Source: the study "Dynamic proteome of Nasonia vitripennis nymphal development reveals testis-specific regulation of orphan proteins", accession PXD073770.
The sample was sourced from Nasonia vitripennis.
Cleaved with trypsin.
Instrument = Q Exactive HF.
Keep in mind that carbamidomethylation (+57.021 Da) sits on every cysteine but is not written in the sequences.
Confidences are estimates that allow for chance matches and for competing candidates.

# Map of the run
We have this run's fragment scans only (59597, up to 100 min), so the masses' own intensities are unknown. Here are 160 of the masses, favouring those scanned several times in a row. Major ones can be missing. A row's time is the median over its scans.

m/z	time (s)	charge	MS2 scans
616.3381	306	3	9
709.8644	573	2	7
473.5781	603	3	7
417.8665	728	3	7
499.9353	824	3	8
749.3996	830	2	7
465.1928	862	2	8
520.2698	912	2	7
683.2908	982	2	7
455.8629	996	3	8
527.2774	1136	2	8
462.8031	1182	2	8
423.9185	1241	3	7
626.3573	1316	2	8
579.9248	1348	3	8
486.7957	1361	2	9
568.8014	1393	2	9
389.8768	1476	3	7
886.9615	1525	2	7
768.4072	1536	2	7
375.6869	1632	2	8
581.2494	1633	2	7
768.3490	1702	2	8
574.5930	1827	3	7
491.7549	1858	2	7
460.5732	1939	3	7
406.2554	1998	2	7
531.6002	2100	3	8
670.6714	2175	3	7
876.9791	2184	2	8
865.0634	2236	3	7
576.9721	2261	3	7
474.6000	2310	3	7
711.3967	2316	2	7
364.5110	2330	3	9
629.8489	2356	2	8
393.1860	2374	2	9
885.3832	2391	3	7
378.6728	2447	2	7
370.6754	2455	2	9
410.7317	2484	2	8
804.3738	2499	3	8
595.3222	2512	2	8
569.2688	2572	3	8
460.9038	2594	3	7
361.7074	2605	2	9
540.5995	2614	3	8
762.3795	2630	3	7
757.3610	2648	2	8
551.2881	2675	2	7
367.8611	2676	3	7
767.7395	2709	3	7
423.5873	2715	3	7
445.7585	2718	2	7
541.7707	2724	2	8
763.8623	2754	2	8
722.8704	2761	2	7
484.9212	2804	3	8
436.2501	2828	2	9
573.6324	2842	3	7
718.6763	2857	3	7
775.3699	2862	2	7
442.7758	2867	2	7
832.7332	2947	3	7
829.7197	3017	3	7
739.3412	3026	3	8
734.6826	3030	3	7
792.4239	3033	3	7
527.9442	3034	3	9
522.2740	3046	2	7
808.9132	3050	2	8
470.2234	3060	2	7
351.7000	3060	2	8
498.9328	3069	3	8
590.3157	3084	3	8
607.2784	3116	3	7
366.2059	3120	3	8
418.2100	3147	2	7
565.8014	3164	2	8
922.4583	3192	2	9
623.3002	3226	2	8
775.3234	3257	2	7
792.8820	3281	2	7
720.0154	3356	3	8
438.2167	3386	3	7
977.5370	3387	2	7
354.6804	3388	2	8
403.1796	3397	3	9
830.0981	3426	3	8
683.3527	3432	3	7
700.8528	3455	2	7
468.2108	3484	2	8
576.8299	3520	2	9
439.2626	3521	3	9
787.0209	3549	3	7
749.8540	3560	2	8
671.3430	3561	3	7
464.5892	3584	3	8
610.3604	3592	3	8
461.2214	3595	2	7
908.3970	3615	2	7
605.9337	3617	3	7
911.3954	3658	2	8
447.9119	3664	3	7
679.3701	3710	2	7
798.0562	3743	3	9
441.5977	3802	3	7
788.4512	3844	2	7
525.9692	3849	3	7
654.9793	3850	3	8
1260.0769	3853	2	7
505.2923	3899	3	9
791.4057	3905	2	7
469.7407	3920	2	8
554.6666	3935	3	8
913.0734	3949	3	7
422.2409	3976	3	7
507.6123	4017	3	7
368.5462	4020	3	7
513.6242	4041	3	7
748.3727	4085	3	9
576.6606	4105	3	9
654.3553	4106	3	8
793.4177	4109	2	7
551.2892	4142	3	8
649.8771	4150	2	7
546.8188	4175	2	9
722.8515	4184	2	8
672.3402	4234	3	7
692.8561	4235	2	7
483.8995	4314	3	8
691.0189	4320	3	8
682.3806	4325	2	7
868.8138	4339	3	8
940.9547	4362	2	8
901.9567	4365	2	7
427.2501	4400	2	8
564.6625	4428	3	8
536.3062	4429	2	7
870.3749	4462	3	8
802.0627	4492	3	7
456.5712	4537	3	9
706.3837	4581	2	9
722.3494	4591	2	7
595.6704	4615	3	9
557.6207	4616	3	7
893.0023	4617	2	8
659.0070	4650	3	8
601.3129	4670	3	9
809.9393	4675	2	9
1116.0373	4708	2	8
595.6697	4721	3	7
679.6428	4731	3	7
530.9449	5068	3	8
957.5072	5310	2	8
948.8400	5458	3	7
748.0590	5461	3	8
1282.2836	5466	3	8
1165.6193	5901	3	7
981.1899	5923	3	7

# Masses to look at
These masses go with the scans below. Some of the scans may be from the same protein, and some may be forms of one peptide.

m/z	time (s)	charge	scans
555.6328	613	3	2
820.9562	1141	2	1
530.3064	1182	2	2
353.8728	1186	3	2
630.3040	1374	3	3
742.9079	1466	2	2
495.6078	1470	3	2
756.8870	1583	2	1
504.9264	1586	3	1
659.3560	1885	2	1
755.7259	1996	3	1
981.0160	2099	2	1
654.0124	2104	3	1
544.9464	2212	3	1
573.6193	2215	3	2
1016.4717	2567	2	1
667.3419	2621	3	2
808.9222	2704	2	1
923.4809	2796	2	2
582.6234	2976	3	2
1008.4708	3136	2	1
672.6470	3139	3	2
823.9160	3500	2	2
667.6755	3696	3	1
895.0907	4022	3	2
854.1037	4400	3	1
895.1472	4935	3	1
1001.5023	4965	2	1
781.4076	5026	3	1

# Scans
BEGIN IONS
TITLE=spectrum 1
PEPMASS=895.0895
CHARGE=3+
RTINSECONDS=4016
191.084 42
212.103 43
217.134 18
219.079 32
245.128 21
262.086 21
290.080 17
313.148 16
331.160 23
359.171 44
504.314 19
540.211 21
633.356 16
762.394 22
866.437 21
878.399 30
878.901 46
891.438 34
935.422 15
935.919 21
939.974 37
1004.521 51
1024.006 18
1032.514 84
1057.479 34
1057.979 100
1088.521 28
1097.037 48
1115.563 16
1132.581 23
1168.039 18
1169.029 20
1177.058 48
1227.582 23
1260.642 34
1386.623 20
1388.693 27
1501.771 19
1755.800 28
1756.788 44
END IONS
Candidates, best first:
1. ASATCEGQFTELQQQLEEETKQK [99%]
Source protein: Myosin heavy chain, non-muscle (A0A7M7PWB7)
Fragment annotation:
1032.514 y17^2+
1004.521 y8
1097.037 y18^2+
1177.058 y19^2+
212.103 b3-18
939.974 y15^2+
1260.642 y10
891.438 y7
1088.521 y18-17^2+
1388.693 y11
1132.581 y9
331.160 b4
1227.582 y20^2+
762.394 y6
262.086 TC internal
866.437 y14^2+
504.314 y4
1501.771 y12
1168.039 y19-18^2+
1024.006 y17-17^2+
290.080 CE internal
633.356 y5
1115.563 y9-17
313.148 b4-18

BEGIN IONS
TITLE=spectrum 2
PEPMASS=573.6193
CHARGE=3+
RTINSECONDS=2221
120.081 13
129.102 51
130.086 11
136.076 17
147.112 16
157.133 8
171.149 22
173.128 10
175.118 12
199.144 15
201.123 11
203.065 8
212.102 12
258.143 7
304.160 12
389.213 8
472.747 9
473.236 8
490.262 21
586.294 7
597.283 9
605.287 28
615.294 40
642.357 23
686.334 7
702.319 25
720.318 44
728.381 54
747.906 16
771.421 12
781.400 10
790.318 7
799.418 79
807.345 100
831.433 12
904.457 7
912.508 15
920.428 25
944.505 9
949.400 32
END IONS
Candidates, best first:
1. KLEEDIALSDDTNQK [99%]
Source protein: Myosin heavy chain, non-muscle (A0A7M7PWB7)
Fragment annotation:
807.345 y7
799.418 b7
728.381 b6
129.102 y1-18
720.318 y6
615.294 b5
605.287 y5
920.428 y8
490.262 y4
147.112 y1
912.508 b8
771.421 a7
201.123 LS internal
130.086 y1-17
781.400 b7-18
173.128 LS-28 internal
597.283 b5-18
389.213 y3
203.065 SD internal
473.236 y4-17
258.143 y2-17
790.318 y7-17

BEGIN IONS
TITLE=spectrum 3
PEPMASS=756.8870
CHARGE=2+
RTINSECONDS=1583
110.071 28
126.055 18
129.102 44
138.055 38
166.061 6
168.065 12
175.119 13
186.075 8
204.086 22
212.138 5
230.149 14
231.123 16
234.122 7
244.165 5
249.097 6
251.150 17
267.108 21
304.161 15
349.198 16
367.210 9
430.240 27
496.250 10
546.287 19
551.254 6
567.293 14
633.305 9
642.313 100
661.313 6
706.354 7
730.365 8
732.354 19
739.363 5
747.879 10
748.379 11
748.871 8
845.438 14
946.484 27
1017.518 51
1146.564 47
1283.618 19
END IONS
Candidates, best first:
1. TKHEATIADLEER [99%]
Source protein: Myosin heavy chain, non-muscle (A0A7M7PWB7)
Fragment annotation:
642.313 y11^2+
1017.518 y9
1146.564 y10
110.071 immonium H
946.484 y8
267.108 HE internal
1283.618 y11
732.354 y6
546.287 y4
349.198 b3-18
304.161 y2
845.438 y7
567.293 b5
230.149 b2
175.119 y1
748.379 p-17^2+
747.879 p-18^2+
496.250 b4
633.305 y11-18^2+
367.210 b3
706.354 y12^2+
661.313 y5
249.097 HE-18 internal
212.138 b2-18

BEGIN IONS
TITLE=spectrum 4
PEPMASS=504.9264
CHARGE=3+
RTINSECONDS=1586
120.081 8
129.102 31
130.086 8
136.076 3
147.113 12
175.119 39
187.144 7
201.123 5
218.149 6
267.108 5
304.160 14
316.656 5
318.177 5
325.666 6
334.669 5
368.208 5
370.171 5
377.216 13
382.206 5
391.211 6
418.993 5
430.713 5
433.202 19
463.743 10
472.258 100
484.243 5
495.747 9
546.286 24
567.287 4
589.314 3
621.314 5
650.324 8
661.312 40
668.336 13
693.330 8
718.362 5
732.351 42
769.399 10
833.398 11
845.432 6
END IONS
Same neutral mass as scan 3, at another charge and at about the same time. Shared peaks include that scan's b5, y1, y2, y4, y5, y6 and y7.
Candidates, best first:
1. TKHEATIADLEER [98%]
Source protein: Myosin heavy chain, non-muscle (A0A7M7PWB7)
Fragment annotation:
732.351 y6
661.312 y5
175.119 y1
546.286 y4
433.202 y3
304.160 y2
668.336 b6
650.324 b6-18
845.432 y7
325.666 b6-18^2+
391.211 b7^2+
267.108 HE internal
382.206 b7-18^2+
484.243 b9^2+
334.669 b6^2+
567.287 b5

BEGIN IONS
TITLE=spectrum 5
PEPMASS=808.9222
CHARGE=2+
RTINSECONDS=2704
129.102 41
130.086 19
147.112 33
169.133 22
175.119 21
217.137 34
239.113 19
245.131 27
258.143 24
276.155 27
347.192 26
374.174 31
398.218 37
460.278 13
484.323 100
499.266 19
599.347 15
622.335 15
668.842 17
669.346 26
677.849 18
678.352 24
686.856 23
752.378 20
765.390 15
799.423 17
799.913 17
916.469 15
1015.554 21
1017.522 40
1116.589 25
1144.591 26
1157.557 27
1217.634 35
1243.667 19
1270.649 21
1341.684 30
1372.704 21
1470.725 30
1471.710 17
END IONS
Candidates, best first:
1. LMEVEAARQELAEK [99%]
Source protein: Myosin heavy chain, non-muscle (A0A7M7PWB7)
Fragment annotation:
129.102 y1-18
217.137 a2
147.112 y1
374.174 b3
1341.684 b12
1470.725 b13
1157.557 b10
276.155 y2
245.131 b2
347.192 y3
1144.591 y10
678.352 y12-18^2+ isotope
258.143 y2-18
686.856 y12^2+
1270.649 b11
1372.704 y12
1015.554 y9
752.378 y13^2+
130.086 y1-17
1243.667 y11
677.849 y12-18^2+
799.913 p-18^2+
622.335 y11^2+
460.278 y4
Further peaks fit a co-eluting peptide: IFHTVTTTDDPVIR, charge 2, m/z 807.93; its peaks: y1 175.119, b3 398.218, y4 484.323, b4 499.266, y5 599.347, y8 916.469, y9 1017.522, y10 1116.589, y11 1217.634

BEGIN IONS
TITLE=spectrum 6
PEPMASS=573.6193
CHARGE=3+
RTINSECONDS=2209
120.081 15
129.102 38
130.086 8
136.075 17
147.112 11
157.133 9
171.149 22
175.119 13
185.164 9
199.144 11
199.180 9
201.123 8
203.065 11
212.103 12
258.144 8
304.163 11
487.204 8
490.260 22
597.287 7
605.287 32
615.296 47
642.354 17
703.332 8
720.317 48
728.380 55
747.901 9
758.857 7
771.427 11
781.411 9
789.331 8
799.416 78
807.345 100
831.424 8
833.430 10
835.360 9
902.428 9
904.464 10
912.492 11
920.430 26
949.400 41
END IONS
Same precursor as scan 2 and at about the same time. Shared peaks include scan 2's b7, b8, y1, y4, y5, y6, y7 and y8.
Candidates, best first:
1. KLEEDIALSDDTNQK [99%]
Source protein: Myosin heavy chain, non-muscle (A0A7M7PWB7)
Fragment annotation:
807.345 y7
799.416 b7
728.380 b6
720.317 y6
615.296 b5
129.102 y1-18
605.287 y5
920.430 y8
490.260 y4
147.112 y1
912.492 b8
771.427 a7
203.065 SD internal
781.411 b7-18
789.331 y7-18
201.123 LS internal
130.086 y1-17
258.144 y2-17
487.204 LEED internal
597.287 b5-18

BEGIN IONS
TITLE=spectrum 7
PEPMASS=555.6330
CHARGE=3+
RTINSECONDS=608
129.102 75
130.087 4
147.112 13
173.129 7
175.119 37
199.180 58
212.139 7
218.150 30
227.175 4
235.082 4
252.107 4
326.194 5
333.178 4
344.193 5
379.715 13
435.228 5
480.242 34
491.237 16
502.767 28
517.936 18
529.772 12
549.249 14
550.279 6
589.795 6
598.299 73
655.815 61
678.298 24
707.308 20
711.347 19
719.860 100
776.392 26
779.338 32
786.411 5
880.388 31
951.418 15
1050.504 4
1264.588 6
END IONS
Candidates, best first:
1. LLKDHQQRQEVDR [99%]
Source protein: Myosin heavy chain, non-muscle (A0A7M7PWB7)
Fragment annotation:
719.860 y11^2+
598.299 y9^2+
655.815 y10^2+
199.180 a2
175.119 y1
480.242 y11^3+
776.392 y12^2+
711.347 y11-17^2+
517.936 y12^3+
529.772 y8^2+
550.279 HQQR internal
589.795 y9-17^2+
227.175 b2
Further peaks fit a co-eluting peptide: KM(ox)KPDVATTEESDAK, charge 3, m/z 555.94; its peaks: y1 147.112, y2 218.150, y3 333.178, y5 549.249, y7 779.338, y8 880.388

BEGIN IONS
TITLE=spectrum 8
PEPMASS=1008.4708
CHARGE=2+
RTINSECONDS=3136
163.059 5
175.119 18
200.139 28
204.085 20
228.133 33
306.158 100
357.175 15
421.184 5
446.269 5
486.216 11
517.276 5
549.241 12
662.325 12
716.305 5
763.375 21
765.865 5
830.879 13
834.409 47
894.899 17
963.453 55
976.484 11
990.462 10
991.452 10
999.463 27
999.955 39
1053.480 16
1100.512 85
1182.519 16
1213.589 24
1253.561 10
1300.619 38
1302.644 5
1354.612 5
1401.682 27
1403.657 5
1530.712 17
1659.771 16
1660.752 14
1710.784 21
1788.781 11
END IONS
Candidates, best first:
1. NLEEETSLHEATLQDMR [99%]
Source protein: Myosin heavy chain, non-muscle (A0A7M7PWB7)
Fragment annotation:
306.158 y2
1100.512 y9
963.453 y8
834.409 y7
999.955 p-17^2+
1300.619 y11
228.133 b2
200.139 a2
1401.682 y12
999.463 p-18^2+
1213.589 y10
763.375 y6
1710.784 b15
175.119 y1
894.899 y15^2+
1530.712 y13
1659.771 y14
1182.519 b10
1053.480 b9
357.175 b3
662.325 y5
549.241 y4
1788.781 y15
486.216 b4
1253.561 b11
1354.612 b12
421.184 y3
765.865 y13^2+
716.305 b6

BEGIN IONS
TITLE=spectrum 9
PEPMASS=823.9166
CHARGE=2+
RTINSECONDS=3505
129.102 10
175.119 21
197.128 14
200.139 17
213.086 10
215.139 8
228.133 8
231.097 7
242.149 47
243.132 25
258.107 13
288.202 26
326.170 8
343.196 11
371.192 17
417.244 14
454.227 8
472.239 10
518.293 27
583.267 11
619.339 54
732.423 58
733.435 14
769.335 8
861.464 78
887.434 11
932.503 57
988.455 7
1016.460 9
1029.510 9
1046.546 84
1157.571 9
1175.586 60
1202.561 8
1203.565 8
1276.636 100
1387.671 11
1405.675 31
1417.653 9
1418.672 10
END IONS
Candidates, best first:
1. GALETENAELTTELR [99%]
Source protein: Myosin heavy chain, non-muscle (A0A7M7PWB7)
Fragment annotation:
1276.636 y11
1046.546 y9
861.464 y7
1175.586 y10
732.423 y6
932.503 y8
619.339 y5
242.149 b3
1405.675 y12
518.293 y4
288.202 y2
243.132 LE internal
175.119 y1
371.192 b4
417.244 y3
197.128 LT-18 internal
583.267 b6-18
1387.671 y12-18
343.196 a4
213.086 ET-18 internal
472.239 b5
1157.571 y10-18
1029.510 y9-17
769.335 b8-17
454.227 b5-18
215.139 LT internal
231.097 ET internal

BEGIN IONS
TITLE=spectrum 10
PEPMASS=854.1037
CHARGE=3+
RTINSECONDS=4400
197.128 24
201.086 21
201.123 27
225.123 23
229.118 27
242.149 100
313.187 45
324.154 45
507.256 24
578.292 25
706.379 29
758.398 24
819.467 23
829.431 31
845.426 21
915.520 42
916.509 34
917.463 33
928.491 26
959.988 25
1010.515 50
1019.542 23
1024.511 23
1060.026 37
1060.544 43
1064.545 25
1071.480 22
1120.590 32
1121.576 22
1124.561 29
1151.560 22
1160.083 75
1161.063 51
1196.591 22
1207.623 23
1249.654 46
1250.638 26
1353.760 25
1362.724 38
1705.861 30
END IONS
Candidates, best first:
1. LQAEAENVSQQLETAELKASAAMK [99%]
Source protein: Myosin heavy chain, non-muscle (A0A7M7PWB7)
Fragment annotation:
242.149 b2
1160.083 y22^2+
1249.654 y12
313.187 b3
1362.724 y13
1060.026 y20^2+
1120.590 y11
1705.861 y16
1124.561 y21^2+
706.379 y7
578.292 y6
959.988 y18^2+
507.256 y5
1019.542 y10
819.467 y8
225.123 b2-17
1024.511 y19^2+
1151.560 y22-17^2+
201.086 AE internal

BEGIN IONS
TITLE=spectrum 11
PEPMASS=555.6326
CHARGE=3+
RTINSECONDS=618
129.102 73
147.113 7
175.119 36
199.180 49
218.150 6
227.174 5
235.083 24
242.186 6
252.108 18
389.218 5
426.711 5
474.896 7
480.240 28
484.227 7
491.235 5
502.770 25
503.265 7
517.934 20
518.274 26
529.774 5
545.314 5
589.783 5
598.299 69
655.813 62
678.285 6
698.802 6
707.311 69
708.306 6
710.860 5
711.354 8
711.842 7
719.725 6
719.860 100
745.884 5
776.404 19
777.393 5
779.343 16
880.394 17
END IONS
Same precursor as scan 7 and at about the same time. The peaks in common include scan 7's y1, y8^2+, y9^2+, y10^2+, y11^2+, y11^3+, y12^2+ and y12^3+.
Candidates, best first:
1. LLKDHQQRQEVDR [99%]
Source protein: Myosin heavy chain, non-muscle (A0A7M7PWB7)
Fragment annotation:
719.860 y11^2+
598.299 y9^2+
655.813 y10^2+
199.180 a2
175.119 y1
480.240 y11^3+
517.934 y12^3+
776.404 y12^2+
711.354 y11-17^2+
242.186 LK internal
227.174 b2
589.783 y9-17^2+
710.860 y11-18^2+
745.884 b12^2+
389.218 y3
529.774 y8^2+

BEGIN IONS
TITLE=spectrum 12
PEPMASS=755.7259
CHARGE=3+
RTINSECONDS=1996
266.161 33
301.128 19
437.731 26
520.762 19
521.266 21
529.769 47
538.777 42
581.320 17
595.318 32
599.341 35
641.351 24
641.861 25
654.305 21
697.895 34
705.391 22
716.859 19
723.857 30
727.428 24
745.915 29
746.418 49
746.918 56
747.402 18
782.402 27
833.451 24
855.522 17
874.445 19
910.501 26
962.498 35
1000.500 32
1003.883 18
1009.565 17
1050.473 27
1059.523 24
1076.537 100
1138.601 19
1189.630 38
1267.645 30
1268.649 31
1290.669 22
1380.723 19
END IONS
Candidates, best first:
1. HKHTQELTTINEQMDALKK [90%]
Source protein: Myosin heavy chain, non-muscle (A0A7M7PWB7)
Fragment annotation:
1076.537 b9
529.769 b9-18^2+
538.777 b9^2+
1189.630 b10
962.498 y8
266.161 b2
1000.500 y17^2+
595.318 b10^2+
437.731 b7^2+
1059.523 b9-17
833.451 y7
705.391 y6
1290.669 y11
874.445 b7
716.859 b12^2+

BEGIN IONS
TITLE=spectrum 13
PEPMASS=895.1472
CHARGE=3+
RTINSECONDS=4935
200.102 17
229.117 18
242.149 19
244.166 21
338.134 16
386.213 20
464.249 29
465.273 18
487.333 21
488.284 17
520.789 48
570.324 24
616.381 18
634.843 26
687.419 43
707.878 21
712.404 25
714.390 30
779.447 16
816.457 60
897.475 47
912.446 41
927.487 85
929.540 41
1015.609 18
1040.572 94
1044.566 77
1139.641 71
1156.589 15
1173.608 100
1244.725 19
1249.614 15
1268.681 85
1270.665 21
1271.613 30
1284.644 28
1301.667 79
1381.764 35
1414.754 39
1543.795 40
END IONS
Candidates, best first:
1. ALRELESQLVELQEDLEAEKIAR picked at isotope +1 [99%]
Source protein: Myosin heavy chain, non-muscle (A0A7M7PWB7)
Fragment annotation:
1173.608 y10
1040.572 b9
1268.681 b11
927.487 b8
1301.667 y11
1044.566 y9
1139.641 b10
816.457 y7
520.789 b9^2+
687.419 y6
929.540 y8
1543.795 y13
1414.754 y12
1381.764 b12
464.249 b8^2+
1284.644 y11-17
634.843 b11^2+
712.404 b6
570.324 b10^2+
487.333 y4
707.878 y12^2+
242.149 QL internal
229.117 VE internal
465.273 y8^2+
616.381 y5
1156.589 y10-17

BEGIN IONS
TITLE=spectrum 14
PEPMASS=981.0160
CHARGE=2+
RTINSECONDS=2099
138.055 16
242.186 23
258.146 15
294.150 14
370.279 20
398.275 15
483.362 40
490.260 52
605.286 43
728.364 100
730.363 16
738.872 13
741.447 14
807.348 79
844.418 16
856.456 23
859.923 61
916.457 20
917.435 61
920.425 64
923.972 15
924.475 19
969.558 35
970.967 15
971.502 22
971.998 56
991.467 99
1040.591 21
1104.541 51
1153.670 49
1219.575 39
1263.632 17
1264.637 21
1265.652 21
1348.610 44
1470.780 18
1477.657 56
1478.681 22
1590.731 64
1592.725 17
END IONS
Candidates, best first:
1. IKKLEEDIALSDDTNQK picked at isotope +1 [99%]
Source protein: Myosin heavy chain, non-muscle (A0A7M7PWB7)
Fragment annotation:
991.467 y9
807.348 y7
1590.731 y14
920.425 y8
859.923 y15^2+
971.998 p-17^2+
1477.657 y13
490.260 y4
1104.541 y10
1153.670 b10
1348.610 y12
605.286 y5
483.362 b4
1219.575 y11
969.558 b8
242.186 b2
971.502 p-18^2+
1040.591 b9
370.279 b3
924.475 y16^2+ isotope
1470.780 b13
258.146 y2-17
923.972 y16^2+
741.447 b6

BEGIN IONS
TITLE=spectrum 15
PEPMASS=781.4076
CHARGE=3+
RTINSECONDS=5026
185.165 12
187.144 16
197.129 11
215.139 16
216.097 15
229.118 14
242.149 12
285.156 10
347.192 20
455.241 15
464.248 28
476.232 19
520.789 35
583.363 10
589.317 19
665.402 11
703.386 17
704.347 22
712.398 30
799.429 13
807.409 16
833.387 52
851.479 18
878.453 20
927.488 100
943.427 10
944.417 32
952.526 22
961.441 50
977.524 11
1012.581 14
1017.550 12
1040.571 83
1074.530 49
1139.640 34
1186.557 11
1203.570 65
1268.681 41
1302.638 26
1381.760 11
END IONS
Candidates, best first:
1. ALRELESQLVELQEDLEAEK [99%]
Source protein: Myosin heavy chain, non-muscle (A0A7M7PWB7)
Fragment annotation:
927.488 b8
1040.571 b9
1203.570 y10
833.387 y7
961.441 y8
1074.530 y9
1268.681 b11
520.789 b9^2+
1139.640 b10
944.417 y8-17
712.398 b6
464.248 b8^2+
1302.638 y11
704.347 y6
347.192 y3
476.232 y4
589.317 y5
216.097 SQ internal
455.241 b8-18^2+
1012.581 a9
229.118 VE internal
799.429 b7
242.149 QL internal
1381.760 b12
943.427 y8-18

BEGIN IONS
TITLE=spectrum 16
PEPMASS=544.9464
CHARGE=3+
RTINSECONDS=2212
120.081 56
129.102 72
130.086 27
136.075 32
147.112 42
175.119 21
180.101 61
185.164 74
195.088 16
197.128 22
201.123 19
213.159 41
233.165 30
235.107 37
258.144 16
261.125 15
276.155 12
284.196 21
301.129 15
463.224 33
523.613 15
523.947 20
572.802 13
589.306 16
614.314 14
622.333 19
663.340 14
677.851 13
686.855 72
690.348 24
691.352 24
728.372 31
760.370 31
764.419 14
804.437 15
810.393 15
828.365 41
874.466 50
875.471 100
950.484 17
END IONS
Against scan 5, this peptide measures about 15.99 Da heavier. Shared peaks include that scan's y1, y2, y11^2+ and y12^2+. Shifted by that mass, divided by the ion's charge: scan 5's b2 to 261.125, y13^2+ to 760.370.
Candidates, best first:
1. LM(ox)EVEAARQELAEK [90%]
Source protein: Myosin heavy chain, non-muscle (A0A7M7PWB7)
Fragment annotation:
686.855 y12^2+
129.102 y1-18
147.112 y1
760.370 y13^2+
728.372 y13-64^2+
130.086 y1-17
197.128 b2-64
523.947 p-64^3+ isotope
622.333 y11^2+
258.144 y2-18
523.613 p-64^3+
261.125 b2
572.802 y10^2+
677.851 y12-18^2+
276.155 y2

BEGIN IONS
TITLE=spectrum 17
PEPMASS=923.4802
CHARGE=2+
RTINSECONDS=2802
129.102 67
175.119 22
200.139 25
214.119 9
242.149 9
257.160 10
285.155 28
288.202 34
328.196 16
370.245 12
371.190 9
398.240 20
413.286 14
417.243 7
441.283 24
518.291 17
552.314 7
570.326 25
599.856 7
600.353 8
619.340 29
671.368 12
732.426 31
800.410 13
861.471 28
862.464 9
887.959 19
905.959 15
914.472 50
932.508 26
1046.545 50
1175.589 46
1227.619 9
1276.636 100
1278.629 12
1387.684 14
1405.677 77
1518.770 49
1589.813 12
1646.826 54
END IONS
Compared with scan 9, the neutral mass is about 199.13 Da heavier. The peaks in common include scan 9's y5, y6, y7, y8, y9, y10, y11 and y12. Moved by the same mass: scan 9's b3 to 441.283 (b5 here), b4 to 570.326 (b6 here), b5 to 671.368 (b7 here).
Candidates, best first:
1. AKGALETENAELTTELR [99%]
Source protein: Myosin heavy chain, non-muscle (A0A7M7PWB7)
Fragment annotation:
1276.636 y11
1405.677 y12
1646.826 y15
914.472 b9
1046.545 y9
1518.770 y13
1175.589 y10
288.202 y2
732.426 y6
619.340 y5
861.471 y7
932.508 y8
570.326 b6
200.139 b2
441.283 b5
175.119 y1
887.959 y16^2+
518.291 y4
328.196 b4
413.286 a5
1387.684 y12-18
800.410 b8
1589.813 y14
370.245 KGAL internal
671.368 b7
257.160 b3
371.190 GALE internal
242.149 GAL internal
1227.619 b12
552.314 b6-18
417.243 y3

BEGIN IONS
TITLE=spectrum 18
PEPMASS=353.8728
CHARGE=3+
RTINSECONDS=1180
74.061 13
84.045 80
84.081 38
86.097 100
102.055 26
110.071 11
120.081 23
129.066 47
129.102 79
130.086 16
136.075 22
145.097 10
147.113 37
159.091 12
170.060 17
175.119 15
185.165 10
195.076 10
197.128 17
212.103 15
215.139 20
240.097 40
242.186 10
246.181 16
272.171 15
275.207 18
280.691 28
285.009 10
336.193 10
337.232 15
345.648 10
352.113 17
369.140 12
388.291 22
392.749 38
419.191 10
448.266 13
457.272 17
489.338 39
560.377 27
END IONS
Candidates, best first:
1. EQELATLKK [99%]
Source protein: Myosin heavy chain, non-muscle (A0A7M7PWB7)
Fragment annotation:
86.097 immonium L/I
84.045 immonium E-18
129.102 y1-18
240.097 b2-18
489.338 y4
84.081 immonium K-17
392.749 y7-18^2+
147.113 y1
280.691 y5^2+
560.377 y5
102.055 a1
388.291 y3
215.139 TL internal
275.207 y2
197.128 TL-18 internal
457.272 y8-17^2+
130.086 y1-17
337.232 y6^2+
74.061 y1^2+
369.140 b3-18
242.186 LK internal

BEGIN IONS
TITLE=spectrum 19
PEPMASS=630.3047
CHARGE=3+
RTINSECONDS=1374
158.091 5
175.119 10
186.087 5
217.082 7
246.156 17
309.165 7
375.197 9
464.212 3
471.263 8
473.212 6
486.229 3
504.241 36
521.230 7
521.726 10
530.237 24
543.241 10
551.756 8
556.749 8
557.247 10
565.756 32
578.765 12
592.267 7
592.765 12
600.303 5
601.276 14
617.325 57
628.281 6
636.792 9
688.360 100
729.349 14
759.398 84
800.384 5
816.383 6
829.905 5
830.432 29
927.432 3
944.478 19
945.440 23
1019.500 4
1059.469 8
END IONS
Candidates, best first:
1. KRADEESENAAALEEAR [99%]
Source protein: Myosin heavy chain, non-muscle (A0A7M7PWB7)
Fragment annotation:
688.360 y6
759.398 y7
617.325 y5
504.241 y4
565.756 b10^2+
830.432 y8
530.237 b9^2+
944.478 y9
246.156 y2
729.349 b6
601.276 b11^2+
592.765 b11-17^2+
521.726 b9-17^2+
175.119 y1
557.247 b10-17^2+
375.197 y3
636.792 b12^2+
471.263 b4
556.749 b10-18^2+
1059.469 b9
217.082 ES internal
592.267 b11-18^2+
521.230 b9-18^2+
309.165 y5^2+
816.383 b7
628.281 b12-17^2+
473.212 b8^2+
158.091 y1-17
600.303 b5
186.087 NA internal
464.212 b8-18^2+
486.229 y4-18

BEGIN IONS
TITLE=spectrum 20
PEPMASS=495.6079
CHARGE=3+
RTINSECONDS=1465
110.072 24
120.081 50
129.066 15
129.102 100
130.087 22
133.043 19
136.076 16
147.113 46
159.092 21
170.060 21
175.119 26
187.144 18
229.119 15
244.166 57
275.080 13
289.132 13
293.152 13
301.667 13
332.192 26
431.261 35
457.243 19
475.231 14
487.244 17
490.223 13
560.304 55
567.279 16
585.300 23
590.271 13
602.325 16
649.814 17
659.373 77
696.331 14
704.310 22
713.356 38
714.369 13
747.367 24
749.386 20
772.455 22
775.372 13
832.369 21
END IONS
Candidates, best first:
1. KQAEQQLVEVNAK [99%]
Source protein: Myosin heavy chain, non-muscle (A0A7M7PWB7)
Fragment annotation:
129.102 y1-18
659.373 y6
560.304 y5
120.081 b2-18^2+
147.113 y1
713.356 b6
431.261 y4
332.192 y3
585.300 b5
772.455 y7
130.087 y1-17
457.243 b4
229.119 VE internal
696.331 b6-17
293.152 b5^2+

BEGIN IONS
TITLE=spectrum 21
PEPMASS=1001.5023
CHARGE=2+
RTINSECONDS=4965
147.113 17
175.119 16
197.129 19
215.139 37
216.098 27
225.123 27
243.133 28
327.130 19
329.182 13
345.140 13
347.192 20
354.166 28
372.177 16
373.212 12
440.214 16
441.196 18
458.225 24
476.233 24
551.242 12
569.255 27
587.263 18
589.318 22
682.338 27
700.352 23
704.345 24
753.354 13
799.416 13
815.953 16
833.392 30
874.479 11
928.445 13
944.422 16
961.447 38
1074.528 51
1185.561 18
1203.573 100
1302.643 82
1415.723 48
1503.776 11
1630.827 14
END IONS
Relative to scan 15, this peptide measures about 340.21 Da lighter. Recurring here: that scan's y4, y5, y6, y7, y8, y9, y10 and y11. Shifted by that mass: that scan's b6 to 372.177 (b3 here), b8 to 587.263 (b5 here), b9 to 700.352 (b6 here), b10 to 799.416 (b7 here).
Candidates, best first:
1. ELESQLVELQEDLEAEK [90%]
Source protein: Myosin heavy chain, non-muscle (A0A7M7PWB7)
Fragment annotation:
1203.573 y10
1302.643 y11
1074.528 y9
1415.723 y12
961.447 y8
215.139 a2
833.392 y7
243.133 b2
354.166 b3-18
216.098 SQ internal
569.255 b5-18
682.338 b6-18
225.123 b2-18
476.233 y4
458.225 y4-18
704.345 y6
700.352 b6
589.318 y5
347.192 y3
327.130 ESQ-18 internal
1185.561 y10-18
587.263 b5
441.196 b4-18
147.113 y1
944.422 y8-17
372.177 b3
1630.827 y14
329.182 y3-18
799.416 b7
345.140 ESQ internal

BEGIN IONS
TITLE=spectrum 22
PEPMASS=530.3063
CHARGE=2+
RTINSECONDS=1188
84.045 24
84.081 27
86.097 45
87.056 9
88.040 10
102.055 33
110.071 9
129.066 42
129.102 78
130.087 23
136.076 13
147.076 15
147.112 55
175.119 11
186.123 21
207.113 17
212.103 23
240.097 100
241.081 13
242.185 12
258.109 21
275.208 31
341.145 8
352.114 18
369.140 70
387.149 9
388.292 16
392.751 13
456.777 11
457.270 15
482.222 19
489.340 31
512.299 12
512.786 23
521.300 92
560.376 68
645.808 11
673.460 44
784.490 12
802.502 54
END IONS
The same neutral mass as scan 18, at another charge and at about the same time. Shared peaks include that scan's y1, y2, y3, y4 and y5.
Candidates, best first:
1. EQELATLKK [99%]
Source protein: Myosin heavy chain, non-muscle (A0A7M7PWB7)
Fragment annotation:
240.097 b2-18
521.300 p-18^2+
129.102 y1-18
369.140 b3-18
560.376 y5
147.112 y1
802.502 y7
86.097 immonium L/I
673.460 y6
102.055 a1
489.340 y4
275.208 y2
84.081 immonium K-17
84.045 immonium E-18
130.087 y1-17
258.109 b2
482.222 b4-18
388.292 y3
457.270 y8-17^2+
392.751 y7-18^2+
241.081 b2-17
242.185 LK internal
784.490 y7-18
456.777 y8-18^2+
387.149 b3

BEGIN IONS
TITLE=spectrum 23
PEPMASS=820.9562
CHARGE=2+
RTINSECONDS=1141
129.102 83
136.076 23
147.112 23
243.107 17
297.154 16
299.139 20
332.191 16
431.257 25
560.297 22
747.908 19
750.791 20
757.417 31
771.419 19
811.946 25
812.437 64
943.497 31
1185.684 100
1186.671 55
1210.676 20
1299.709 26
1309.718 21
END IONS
Compared with scan 20, the neutral mass is about 156.10 Da heavier. Shared peaks include that scan's y1, y3, y4 and y5.
Candidates, best first:
1. RKQAEQQLVEVNAK [85%]
2. something unlisted [15%]
Source protein: Myosin heavy chain, non-muscle (A0A7M7PWB7)
Fragment annotation:
129.102 y1-18
812.437 p-17^2+
431.257 y4
811.946 p-18^2+
147.112 y1
560.297 y5
1309.718 b11
1210.676 b10
747.908 b13^2+
332.191 y3

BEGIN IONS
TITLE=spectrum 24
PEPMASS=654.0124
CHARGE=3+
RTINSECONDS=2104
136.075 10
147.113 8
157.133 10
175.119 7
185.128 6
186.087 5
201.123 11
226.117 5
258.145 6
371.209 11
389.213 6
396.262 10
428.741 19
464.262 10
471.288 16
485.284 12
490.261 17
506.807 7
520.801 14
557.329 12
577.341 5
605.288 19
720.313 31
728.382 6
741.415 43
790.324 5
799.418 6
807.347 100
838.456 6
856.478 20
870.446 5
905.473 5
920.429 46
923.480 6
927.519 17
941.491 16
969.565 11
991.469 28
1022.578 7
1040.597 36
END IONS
Relative to scan 2, this peptide measures about 241.18 Da heavier. Shared peaks include scan 2's y1, y3, y4, y5, y6, y7 and y8. Moved by the same mass: scan 2's b5 to 856.478 (b7 here), b6 to 969.565 (b8 here), b7 to 1040.597 (b9 here).
Candidates, best first:
1. IKKLEEDIALSDDTNQK [99%]
Source protein: Myosin heavy chain, non-muscle (A0A7M7PWB7)
Fragment annotation:
807.347 y7
920.429 y8
1040.597 b9
720.313 y6
991.469 y9
856.478 b7
605.288 y5
428.741 b7^2+
490.261 y4
520.801 b9^2+
485.284 b8^2+
969.565 b8
201.123 LS internal
157.133 IA-28 internal
147.113 y1
1022.578 b9-18
185.128 IA internal
258.145 y2-17
389.213 y3
577.341 b10^2+
790.324 y7-17

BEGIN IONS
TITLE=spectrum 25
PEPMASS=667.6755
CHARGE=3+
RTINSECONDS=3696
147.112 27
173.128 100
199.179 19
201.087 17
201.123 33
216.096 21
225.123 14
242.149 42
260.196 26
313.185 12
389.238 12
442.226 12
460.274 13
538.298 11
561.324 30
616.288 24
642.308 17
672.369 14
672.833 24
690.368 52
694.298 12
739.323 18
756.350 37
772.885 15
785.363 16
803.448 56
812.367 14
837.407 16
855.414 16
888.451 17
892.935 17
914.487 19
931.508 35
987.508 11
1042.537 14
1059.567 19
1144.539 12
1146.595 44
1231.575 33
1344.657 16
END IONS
Against scan 10, this peptide measures about 559.28 Da lighter. Recurring here: scan 10's b2 and b3. Moved by the same mass: that scan's y12 to 690.368 (y6 here), y13 to 803.448 (y7 here), y16 to 1146.595 (y10 here).
Candidates, best first:
1. LQAEAENVSQQLETAELK [99%]
Source protein: Myosin heavy chain, non-muscle (A0A7M7PWB7)
Fragment annotation:
803.448 y7
690.368 y6
1146.595 y10
242.149 b2
756.350 b7
931.508 y8
561.324 y5
147.112 y1
260.196 y2
216.096 SQ internal
1059.567 y9
914.487 y8-17
739.323 b7-17
201.087 AE internal
642.308 b6
855.414 b8
837.407 b8-18
1042.537 y9-17
225.123 b2-17
460.274 y4
389.238 y3
313.185 b3
442.226 b4

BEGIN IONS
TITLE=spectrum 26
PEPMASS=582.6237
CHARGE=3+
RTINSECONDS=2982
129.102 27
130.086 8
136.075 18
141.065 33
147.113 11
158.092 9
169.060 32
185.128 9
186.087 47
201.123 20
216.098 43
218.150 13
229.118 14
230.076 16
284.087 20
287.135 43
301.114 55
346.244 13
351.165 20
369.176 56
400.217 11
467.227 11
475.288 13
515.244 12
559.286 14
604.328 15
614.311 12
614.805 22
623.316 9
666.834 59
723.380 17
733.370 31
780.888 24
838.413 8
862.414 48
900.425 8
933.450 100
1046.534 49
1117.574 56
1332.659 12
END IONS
Candidates, best first:
1. ANDLSQALAEEEEKAK [99%]
Source protein: Myosin heavy chain, non-muscle (A0A7M7PWB7)
Fragment annotation:
933.450 y8
666.834 y12^2+
1117.574 y10
301.114 b3
1046.534 y9
862.414 y7
186.087 b2
287.135 SQA internal
216.098 SQ internal
169.060 b2-17
733.370 y6
129.102 y1-18
780.888 y14^2+
614.805 y11-17^2+
284.087 b3-17
201.123 y2-17
723.380 y13^2+
230.076 ND internal
604.328 y5
229.118 DL internal
559.286 y10^2+
475.288 y4
346.244 y3
218.150 y2
614.311 y11-18^2+
1332.659 y12
467.227 y8^2+
400.217 LSQA internal
147.113 y1
623.316 y11^2+
158.092 a2
185.128 AL internal
130.086 y1-17

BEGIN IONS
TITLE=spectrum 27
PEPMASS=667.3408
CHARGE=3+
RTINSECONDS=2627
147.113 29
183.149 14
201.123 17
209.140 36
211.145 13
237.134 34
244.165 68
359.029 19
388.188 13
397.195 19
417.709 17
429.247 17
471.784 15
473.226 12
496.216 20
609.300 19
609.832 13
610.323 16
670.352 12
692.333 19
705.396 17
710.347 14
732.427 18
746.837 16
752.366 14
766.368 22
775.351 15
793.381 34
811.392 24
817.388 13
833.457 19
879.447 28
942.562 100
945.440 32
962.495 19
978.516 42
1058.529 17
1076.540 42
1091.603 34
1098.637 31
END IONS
Against scan 12, the neutral mass is about 265.16 Da lighter. Recurring here: scan 12's y6, y7 and y8. Shifted by that mass: that scan's b7 to 609.300 (b5 here), b9 to 811.392 (b7 here).
Candidates, best first:
1. HTQELTTINEQMDALKK [99%]
Source protein: Myosin heavy chain, non-muscle (A0A7M7PWB7)
Fragment annotation:
1076.540 y9
793.381 b7-18
147.113 y1
811.392 b7
496.216 b4
833.457 y7
692.333 b6-18
609.300 b5
962.495 y8
397.195 b7-18^2+
1058.529 y9-18
705.396 y6
710.347 b6
Further peaks fit a co-eluting peptide: HVVQNGMIVIPK, charge 2, m/z 667.88; its peaks: b2 237.134, y2 244.165, b7 766.368, b8 879.447, b9 978.516, b10 1091.603, y10 1098.637

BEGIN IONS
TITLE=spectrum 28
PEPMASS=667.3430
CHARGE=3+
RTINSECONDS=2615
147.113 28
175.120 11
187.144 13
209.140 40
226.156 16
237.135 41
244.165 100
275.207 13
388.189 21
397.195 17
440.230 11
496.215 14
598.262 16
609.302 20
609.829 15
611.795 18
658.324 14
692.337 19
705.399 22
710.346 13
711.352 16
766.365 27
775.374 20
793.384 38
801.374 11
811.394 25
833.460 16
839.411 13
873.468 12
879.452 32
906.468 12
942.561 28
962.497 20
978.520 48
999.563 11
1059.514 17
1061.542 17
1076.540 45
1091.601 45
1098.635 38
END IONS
The same precursor as scan 27 and at about the same time. Shared peaks include scan 27's b5, b6, b7, y1, y6, y7, y8 and y9.
Candidates, best first:
1. HTQELTTINEQMDALKK [99%]
Source protein: Myosin heavy chain, non-muscle (A0A7M7PWB7)
Fragment annotation:
1076.540 y9
793.384 b7-18
147.113 y1
811.394 b7
705.399 y6
609.302 b5
962.497 y8
692.337 b6-18
1059.514 y9-17
397.195 b7-18^2+
833.460 y7
496.215 b4
275.207 y2
710.346 b6
906.468 b8-18
Further peaks fit a co-eluting peptide: HVVQNGMIVIPK, charge 2, m/z 667.88; its peaks: b2 237.135, y2 244.165, b7 766.365, b8 879.452, b9 978.520, y9 999.563, b10 1091.601, y10 1098.635

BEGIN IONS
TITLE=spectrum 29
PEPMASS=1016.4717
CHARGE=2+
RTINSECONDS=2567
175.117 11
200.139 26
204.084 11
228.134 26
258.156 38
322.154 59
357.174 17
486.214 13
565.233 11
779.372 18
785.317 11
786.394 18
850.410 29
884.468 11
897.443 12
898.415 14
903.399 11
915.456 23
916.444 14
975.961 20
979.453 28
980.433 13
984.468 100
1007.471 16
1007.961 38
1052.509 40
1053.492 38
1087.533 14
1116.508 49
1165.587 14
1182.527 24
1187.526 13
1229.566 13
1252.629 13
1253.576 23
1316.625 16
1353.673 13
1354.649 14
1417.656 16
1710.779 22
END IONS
Against scan 8, the neutral mass is about 16.00 Da heavier. The peaks in common include scan 8's b2, b3, b4, b9, b10, b11, b15 and y1. Moved by the same mass: scan 8's y2 to 322.154, y4 to 565.233, y6 to 779.372, y7 to 850.410, y8 to 979.453.
Candidates, best first:
1. NLEEETSLHEATLQDM(ox)R [99%]
Source protein: Myosin heavy chain, non-muscle (A0A7M7PWB7)
Fragment annotation:
984.468 p-64^2+
322.154 y2
1116.508 y9
1052.509 y9-64
258.156 y2-64
1053.492 b9
1007.961 p-17^2+
850.410 y7
979.453 y8
228.134 b2
200.139 a2
1182.527 b10
1253.576 b11
915.456 y8-64
1710.779 b15
779.372 y6
357.174 b3
1007.471 p-18^2+
1316.625 y11
1417.656 y12
898.415 b8-18
1165.587 y10-64
1252.629 y11-64
1353.673 y12-64
486.214 b4
565.233 y4
785.317 b7-18
175.117 y1

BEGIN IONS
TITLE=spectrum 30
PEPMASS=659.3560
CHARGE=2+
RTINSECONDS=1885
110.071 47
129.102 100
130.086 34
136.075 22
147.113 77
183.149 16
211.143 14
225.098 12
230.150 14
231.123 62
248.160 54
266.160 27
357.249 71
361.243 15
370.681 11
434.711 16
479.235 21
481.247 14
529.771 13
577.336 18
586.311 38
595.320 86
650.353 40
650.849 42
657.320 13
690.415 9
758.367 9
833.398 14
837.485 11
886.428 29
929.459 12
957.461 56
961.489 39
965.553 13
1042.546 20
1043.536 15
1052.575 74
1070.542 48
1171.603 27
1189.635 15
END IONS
Candidates, best first:
1. REEELTQALTK [99%]
Source protein: Myosin heavy chain, non-muscle (A0A7M7PWB7)
Fragment annotation:
129.102 y1-18
147.113 y1
957.461 b8
248.160 y2
1070.542 b9
650.849 p-18^2+ isotope
650.353 p-18^2+
130.086 y1-17
886.428 b7
1171.603 b10
479.235 b8^2+
1042.546 a9
434.711 b7-18^2+
361.243 y3
230.150 y2-18
657.320 b5
370.681 b6-18^2+
758.367 b6
Further peaks fit a co-eluting peptide: KHSQFIGYPIK, charge 2, m/z 659.37; its peaks: b2 266.160, y3 357.249, y5 577.336, y6 690.415, y7 837.485, b8 961.489, y9 1052.575, y10 1189.635

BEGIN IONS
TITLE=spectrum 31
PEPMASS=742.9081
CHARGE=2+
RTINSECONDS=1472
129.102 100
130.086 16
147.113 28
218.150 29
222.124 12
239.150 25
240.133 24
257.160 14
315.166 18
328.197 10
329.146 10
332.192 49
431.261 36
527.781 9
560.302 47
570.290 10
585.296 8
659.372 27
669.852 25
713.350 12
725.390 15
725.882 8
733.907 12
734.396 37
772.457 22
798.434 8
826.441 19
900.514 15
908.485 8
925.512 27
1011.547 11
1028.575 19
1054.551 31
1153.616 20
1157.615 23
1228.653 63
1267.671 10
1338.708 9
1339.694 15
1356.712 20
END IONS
The same neutral mass as scan 20, at another charge and at about the same time. The peaks in common include scan 20's b5, b6, y1, y3, y4, y5, y6 and y7.
Candidates, best first:
1. KQAEQQLVEVNAK [99%]
Source protein: Myosin heavy chain, non-muscle (A0A7M7PWB7)
Fragment annotation:
129.102 y1-18
1228.653 y11
332.192 y3
560.302 y5
734.396 p-17^2+
431.261 y4
1054.551 b9
218.150 y2
147.113 y1
925.512 b8
659.372 y6
669.852 b12^2+
239.150 b2-18
240.133 b2-17
1157.615 y10
772.457 y7
1153.616 b10
1356.712 y12
826.441 b7
1028.575 y9
315.166 y3-17
130.086 y1-17
900.514 y8
1339.694 y12-17
257.160 b2
713.350 b6
733.907 p-18^2+
1011.547 y9-17
329.146 QAE internal
1267.671 b11
328.197 b3
1338.708 b12
527.781 b9^2+
585.296 b5
908.485 b8-17

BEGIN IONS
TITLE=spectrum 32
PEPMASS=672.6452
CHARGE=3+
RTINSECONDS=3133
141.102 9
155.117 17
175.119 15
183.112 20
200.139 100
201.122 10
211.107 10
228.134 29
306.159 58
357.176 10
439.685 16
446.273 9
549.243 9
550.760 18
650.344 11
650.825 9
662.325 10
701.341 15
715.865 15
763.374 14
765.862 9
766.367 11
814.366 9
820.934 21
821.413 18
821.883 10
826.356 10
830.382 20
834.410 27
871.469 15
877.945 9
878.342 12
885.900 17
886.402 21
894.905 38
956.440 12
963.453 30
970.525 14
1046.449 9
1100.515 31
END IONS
Same neutral mass as scan 8, in a different charge state and at about the same time. Recurring here: scan 8's y4, y5, y6, y7, y8, y9, y13^2+ and y15^2+.
Candidates, best first:
1. NLEEETSLHEATLQDMR [90%]
Source protein: Myosin heavy chain, non-muscle (A0A7M7PWB7)
Fragment annotation:
200.139 a2
306.159 y2
894.905 y15^2+
1100.515 y9
963.453 y8
228.134 b2
834.410 y7
886.402 y15-18^2+ isotope
830.382 y14^2+
183.112 SL-18 internal
550.760 y9^2+
885.900 y15-18^2+
175.119 y1
701.341 y12^2+
763.374 y6
766.367 y13^2+ isotope
201.122 SL internal
357.176 b3
662.325 y5
211.107 b2-17
549.243 y4
765.862 y13^2+

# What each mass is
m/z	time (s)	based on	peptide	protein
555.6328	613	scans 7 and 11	LLKDHQQRQEVDR	Myosin heavy chain, non-muscle (A0A7M7PWB7)
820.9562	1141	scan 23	RKQAEQQLVEVNAK	Myosin heavy chain, non-muscle (A0A7M7PWB7)
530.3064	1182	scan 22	EQELATLKK	Myosin heavy chain, non-muscle (A0A7M7PWB7)
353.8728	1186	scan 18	EQELATLKK	Myosin heavy chain, non-muscle (A0A7M7PWB7)
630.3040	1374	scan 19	KRADEESENAAALEEAR	Myosin heavy chain, non-muscle (A0A7M7PWB7)
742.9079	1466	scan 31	KQAEQQLVEVNAK	Myosin heavy chain, non-muscle (A0A7M7PWB7)
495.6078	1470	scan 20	KQAEQQLVEVNAK	Myosin heavy chain, non-muscle (A0A7M7PWB7)
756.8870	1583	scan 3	TKHEATIADLEER	Myosin heavy chain, non-muscle (A0A7M7PWB7)
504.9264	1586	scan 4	TKHEATIADLEER	Myosin heavy chain, non-muscle (A0A7M7PWB7)
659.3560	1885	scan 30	REEELTQALTK	Myosin heavy chain, non-muscle (A0A7M7PWB7)
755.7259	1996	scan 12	HKHTQELTTINEQMDALKK	Myosin heavy chain, non-muscle (A0A7M7PWB7)
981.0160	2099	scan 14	IKKLEEDIALSDDTNQK picked at isotope +1	Myosin heavy chain, non-muscle (A0A7M7PWB7)
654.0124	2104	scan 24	IKKLEEDIALSDDTNQK	Myosin heavy chain, non-muscle (A0A7M7PWB7)
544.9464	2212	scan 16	LM(ox)EVEAARQELAEK	Myosin heavy chain, non-muscle (A0A7M7PWB7)
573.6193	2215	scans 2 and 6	KLEEDIALSDDTNQK	Myosin heavy chain, non-muscle (A0A7M7PWB7)
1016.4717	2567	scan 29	NLEEETSLHEATLQDM(ox)R	Myosin heavy chain, non-muscle (A0A7M7PWB7)
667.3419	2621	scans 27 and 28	HTQELTTINEQMDALKK	Myosin heavy chain, non-muscle (A0A7M7PWB7)
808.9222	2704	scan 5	LMEVEAARQELAEK	Myosin heavy chain, non-muscle (A0A7M7PWB7)
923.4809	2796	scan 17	AKGALETENAELTTELR	Myosin heavy chain, non-muscle (A0A7M7PWB7)
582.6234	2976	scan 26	ANDLSQALAEEEEKAK	Myosin heavy chain, non-muscle (A0A7M7PWB7)
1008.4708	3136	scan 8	NLEEETSLHEATLQDMR	Myosin heavy chain, non-muscle (A0A7M7PWB7)
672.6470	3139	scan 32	NLEEETSLHEATLQDMR	Myosin heavy chain, non-muscle (A0A7M7PWB7)
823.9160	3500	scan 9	GALETENAELTTELR	Myosin heavy chain, non-muscle (A0A7M7PWB7)
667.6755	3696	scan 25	LQAEAENVSQQLETAELK	Myosin heavy chain, non-muscle (A0A7M7PWB7)
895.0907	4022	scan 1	ASATCEGQFTELQQQLEEETKQK	Myosin heavy chain, non-muscle (A0A7M7PWB7)
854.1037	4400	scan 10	LQAEAENVSQQLETAELKASAAMK	Myosin heavy chain, non-muscle (A0A7M7PWB7)
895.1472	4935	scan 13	ALRELESQLVELQEDLEAEKIAR picked at isotope +1	Myosin heavy chain, non-muscle (A0A7M7PWB7)
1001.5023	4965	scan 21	ELESQLVELQEDLEAEK	Myosin heavy chain, non-muscle (A0A7M7PWB7)
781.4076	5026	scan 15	ALRELESQLVELQEDLEAEK	Myosin heavy chain, non-muscle (A0A7M7PWB7)

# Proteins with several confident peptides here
- Scans 1, 2, 3, 4, 5, 6, 7, 8, 9, 10, 11, 12, 13, 14, 15, 16, 17, 18, 19, 20, 21, 22, 23, 24, 25, 26, 27, 28, 29, 30, 31 and 32: 22 peptides of Myosin heavy chain, non-muscle (A0A7M7PWB7). These scans cover residues 991-1007, 1019-1034, 1041-1066, 1099-1109, 1123-1145, 1184-1228, 1236-1252, 1265-1292, 1296-1342 and 1389-1405 of its 2009 residues.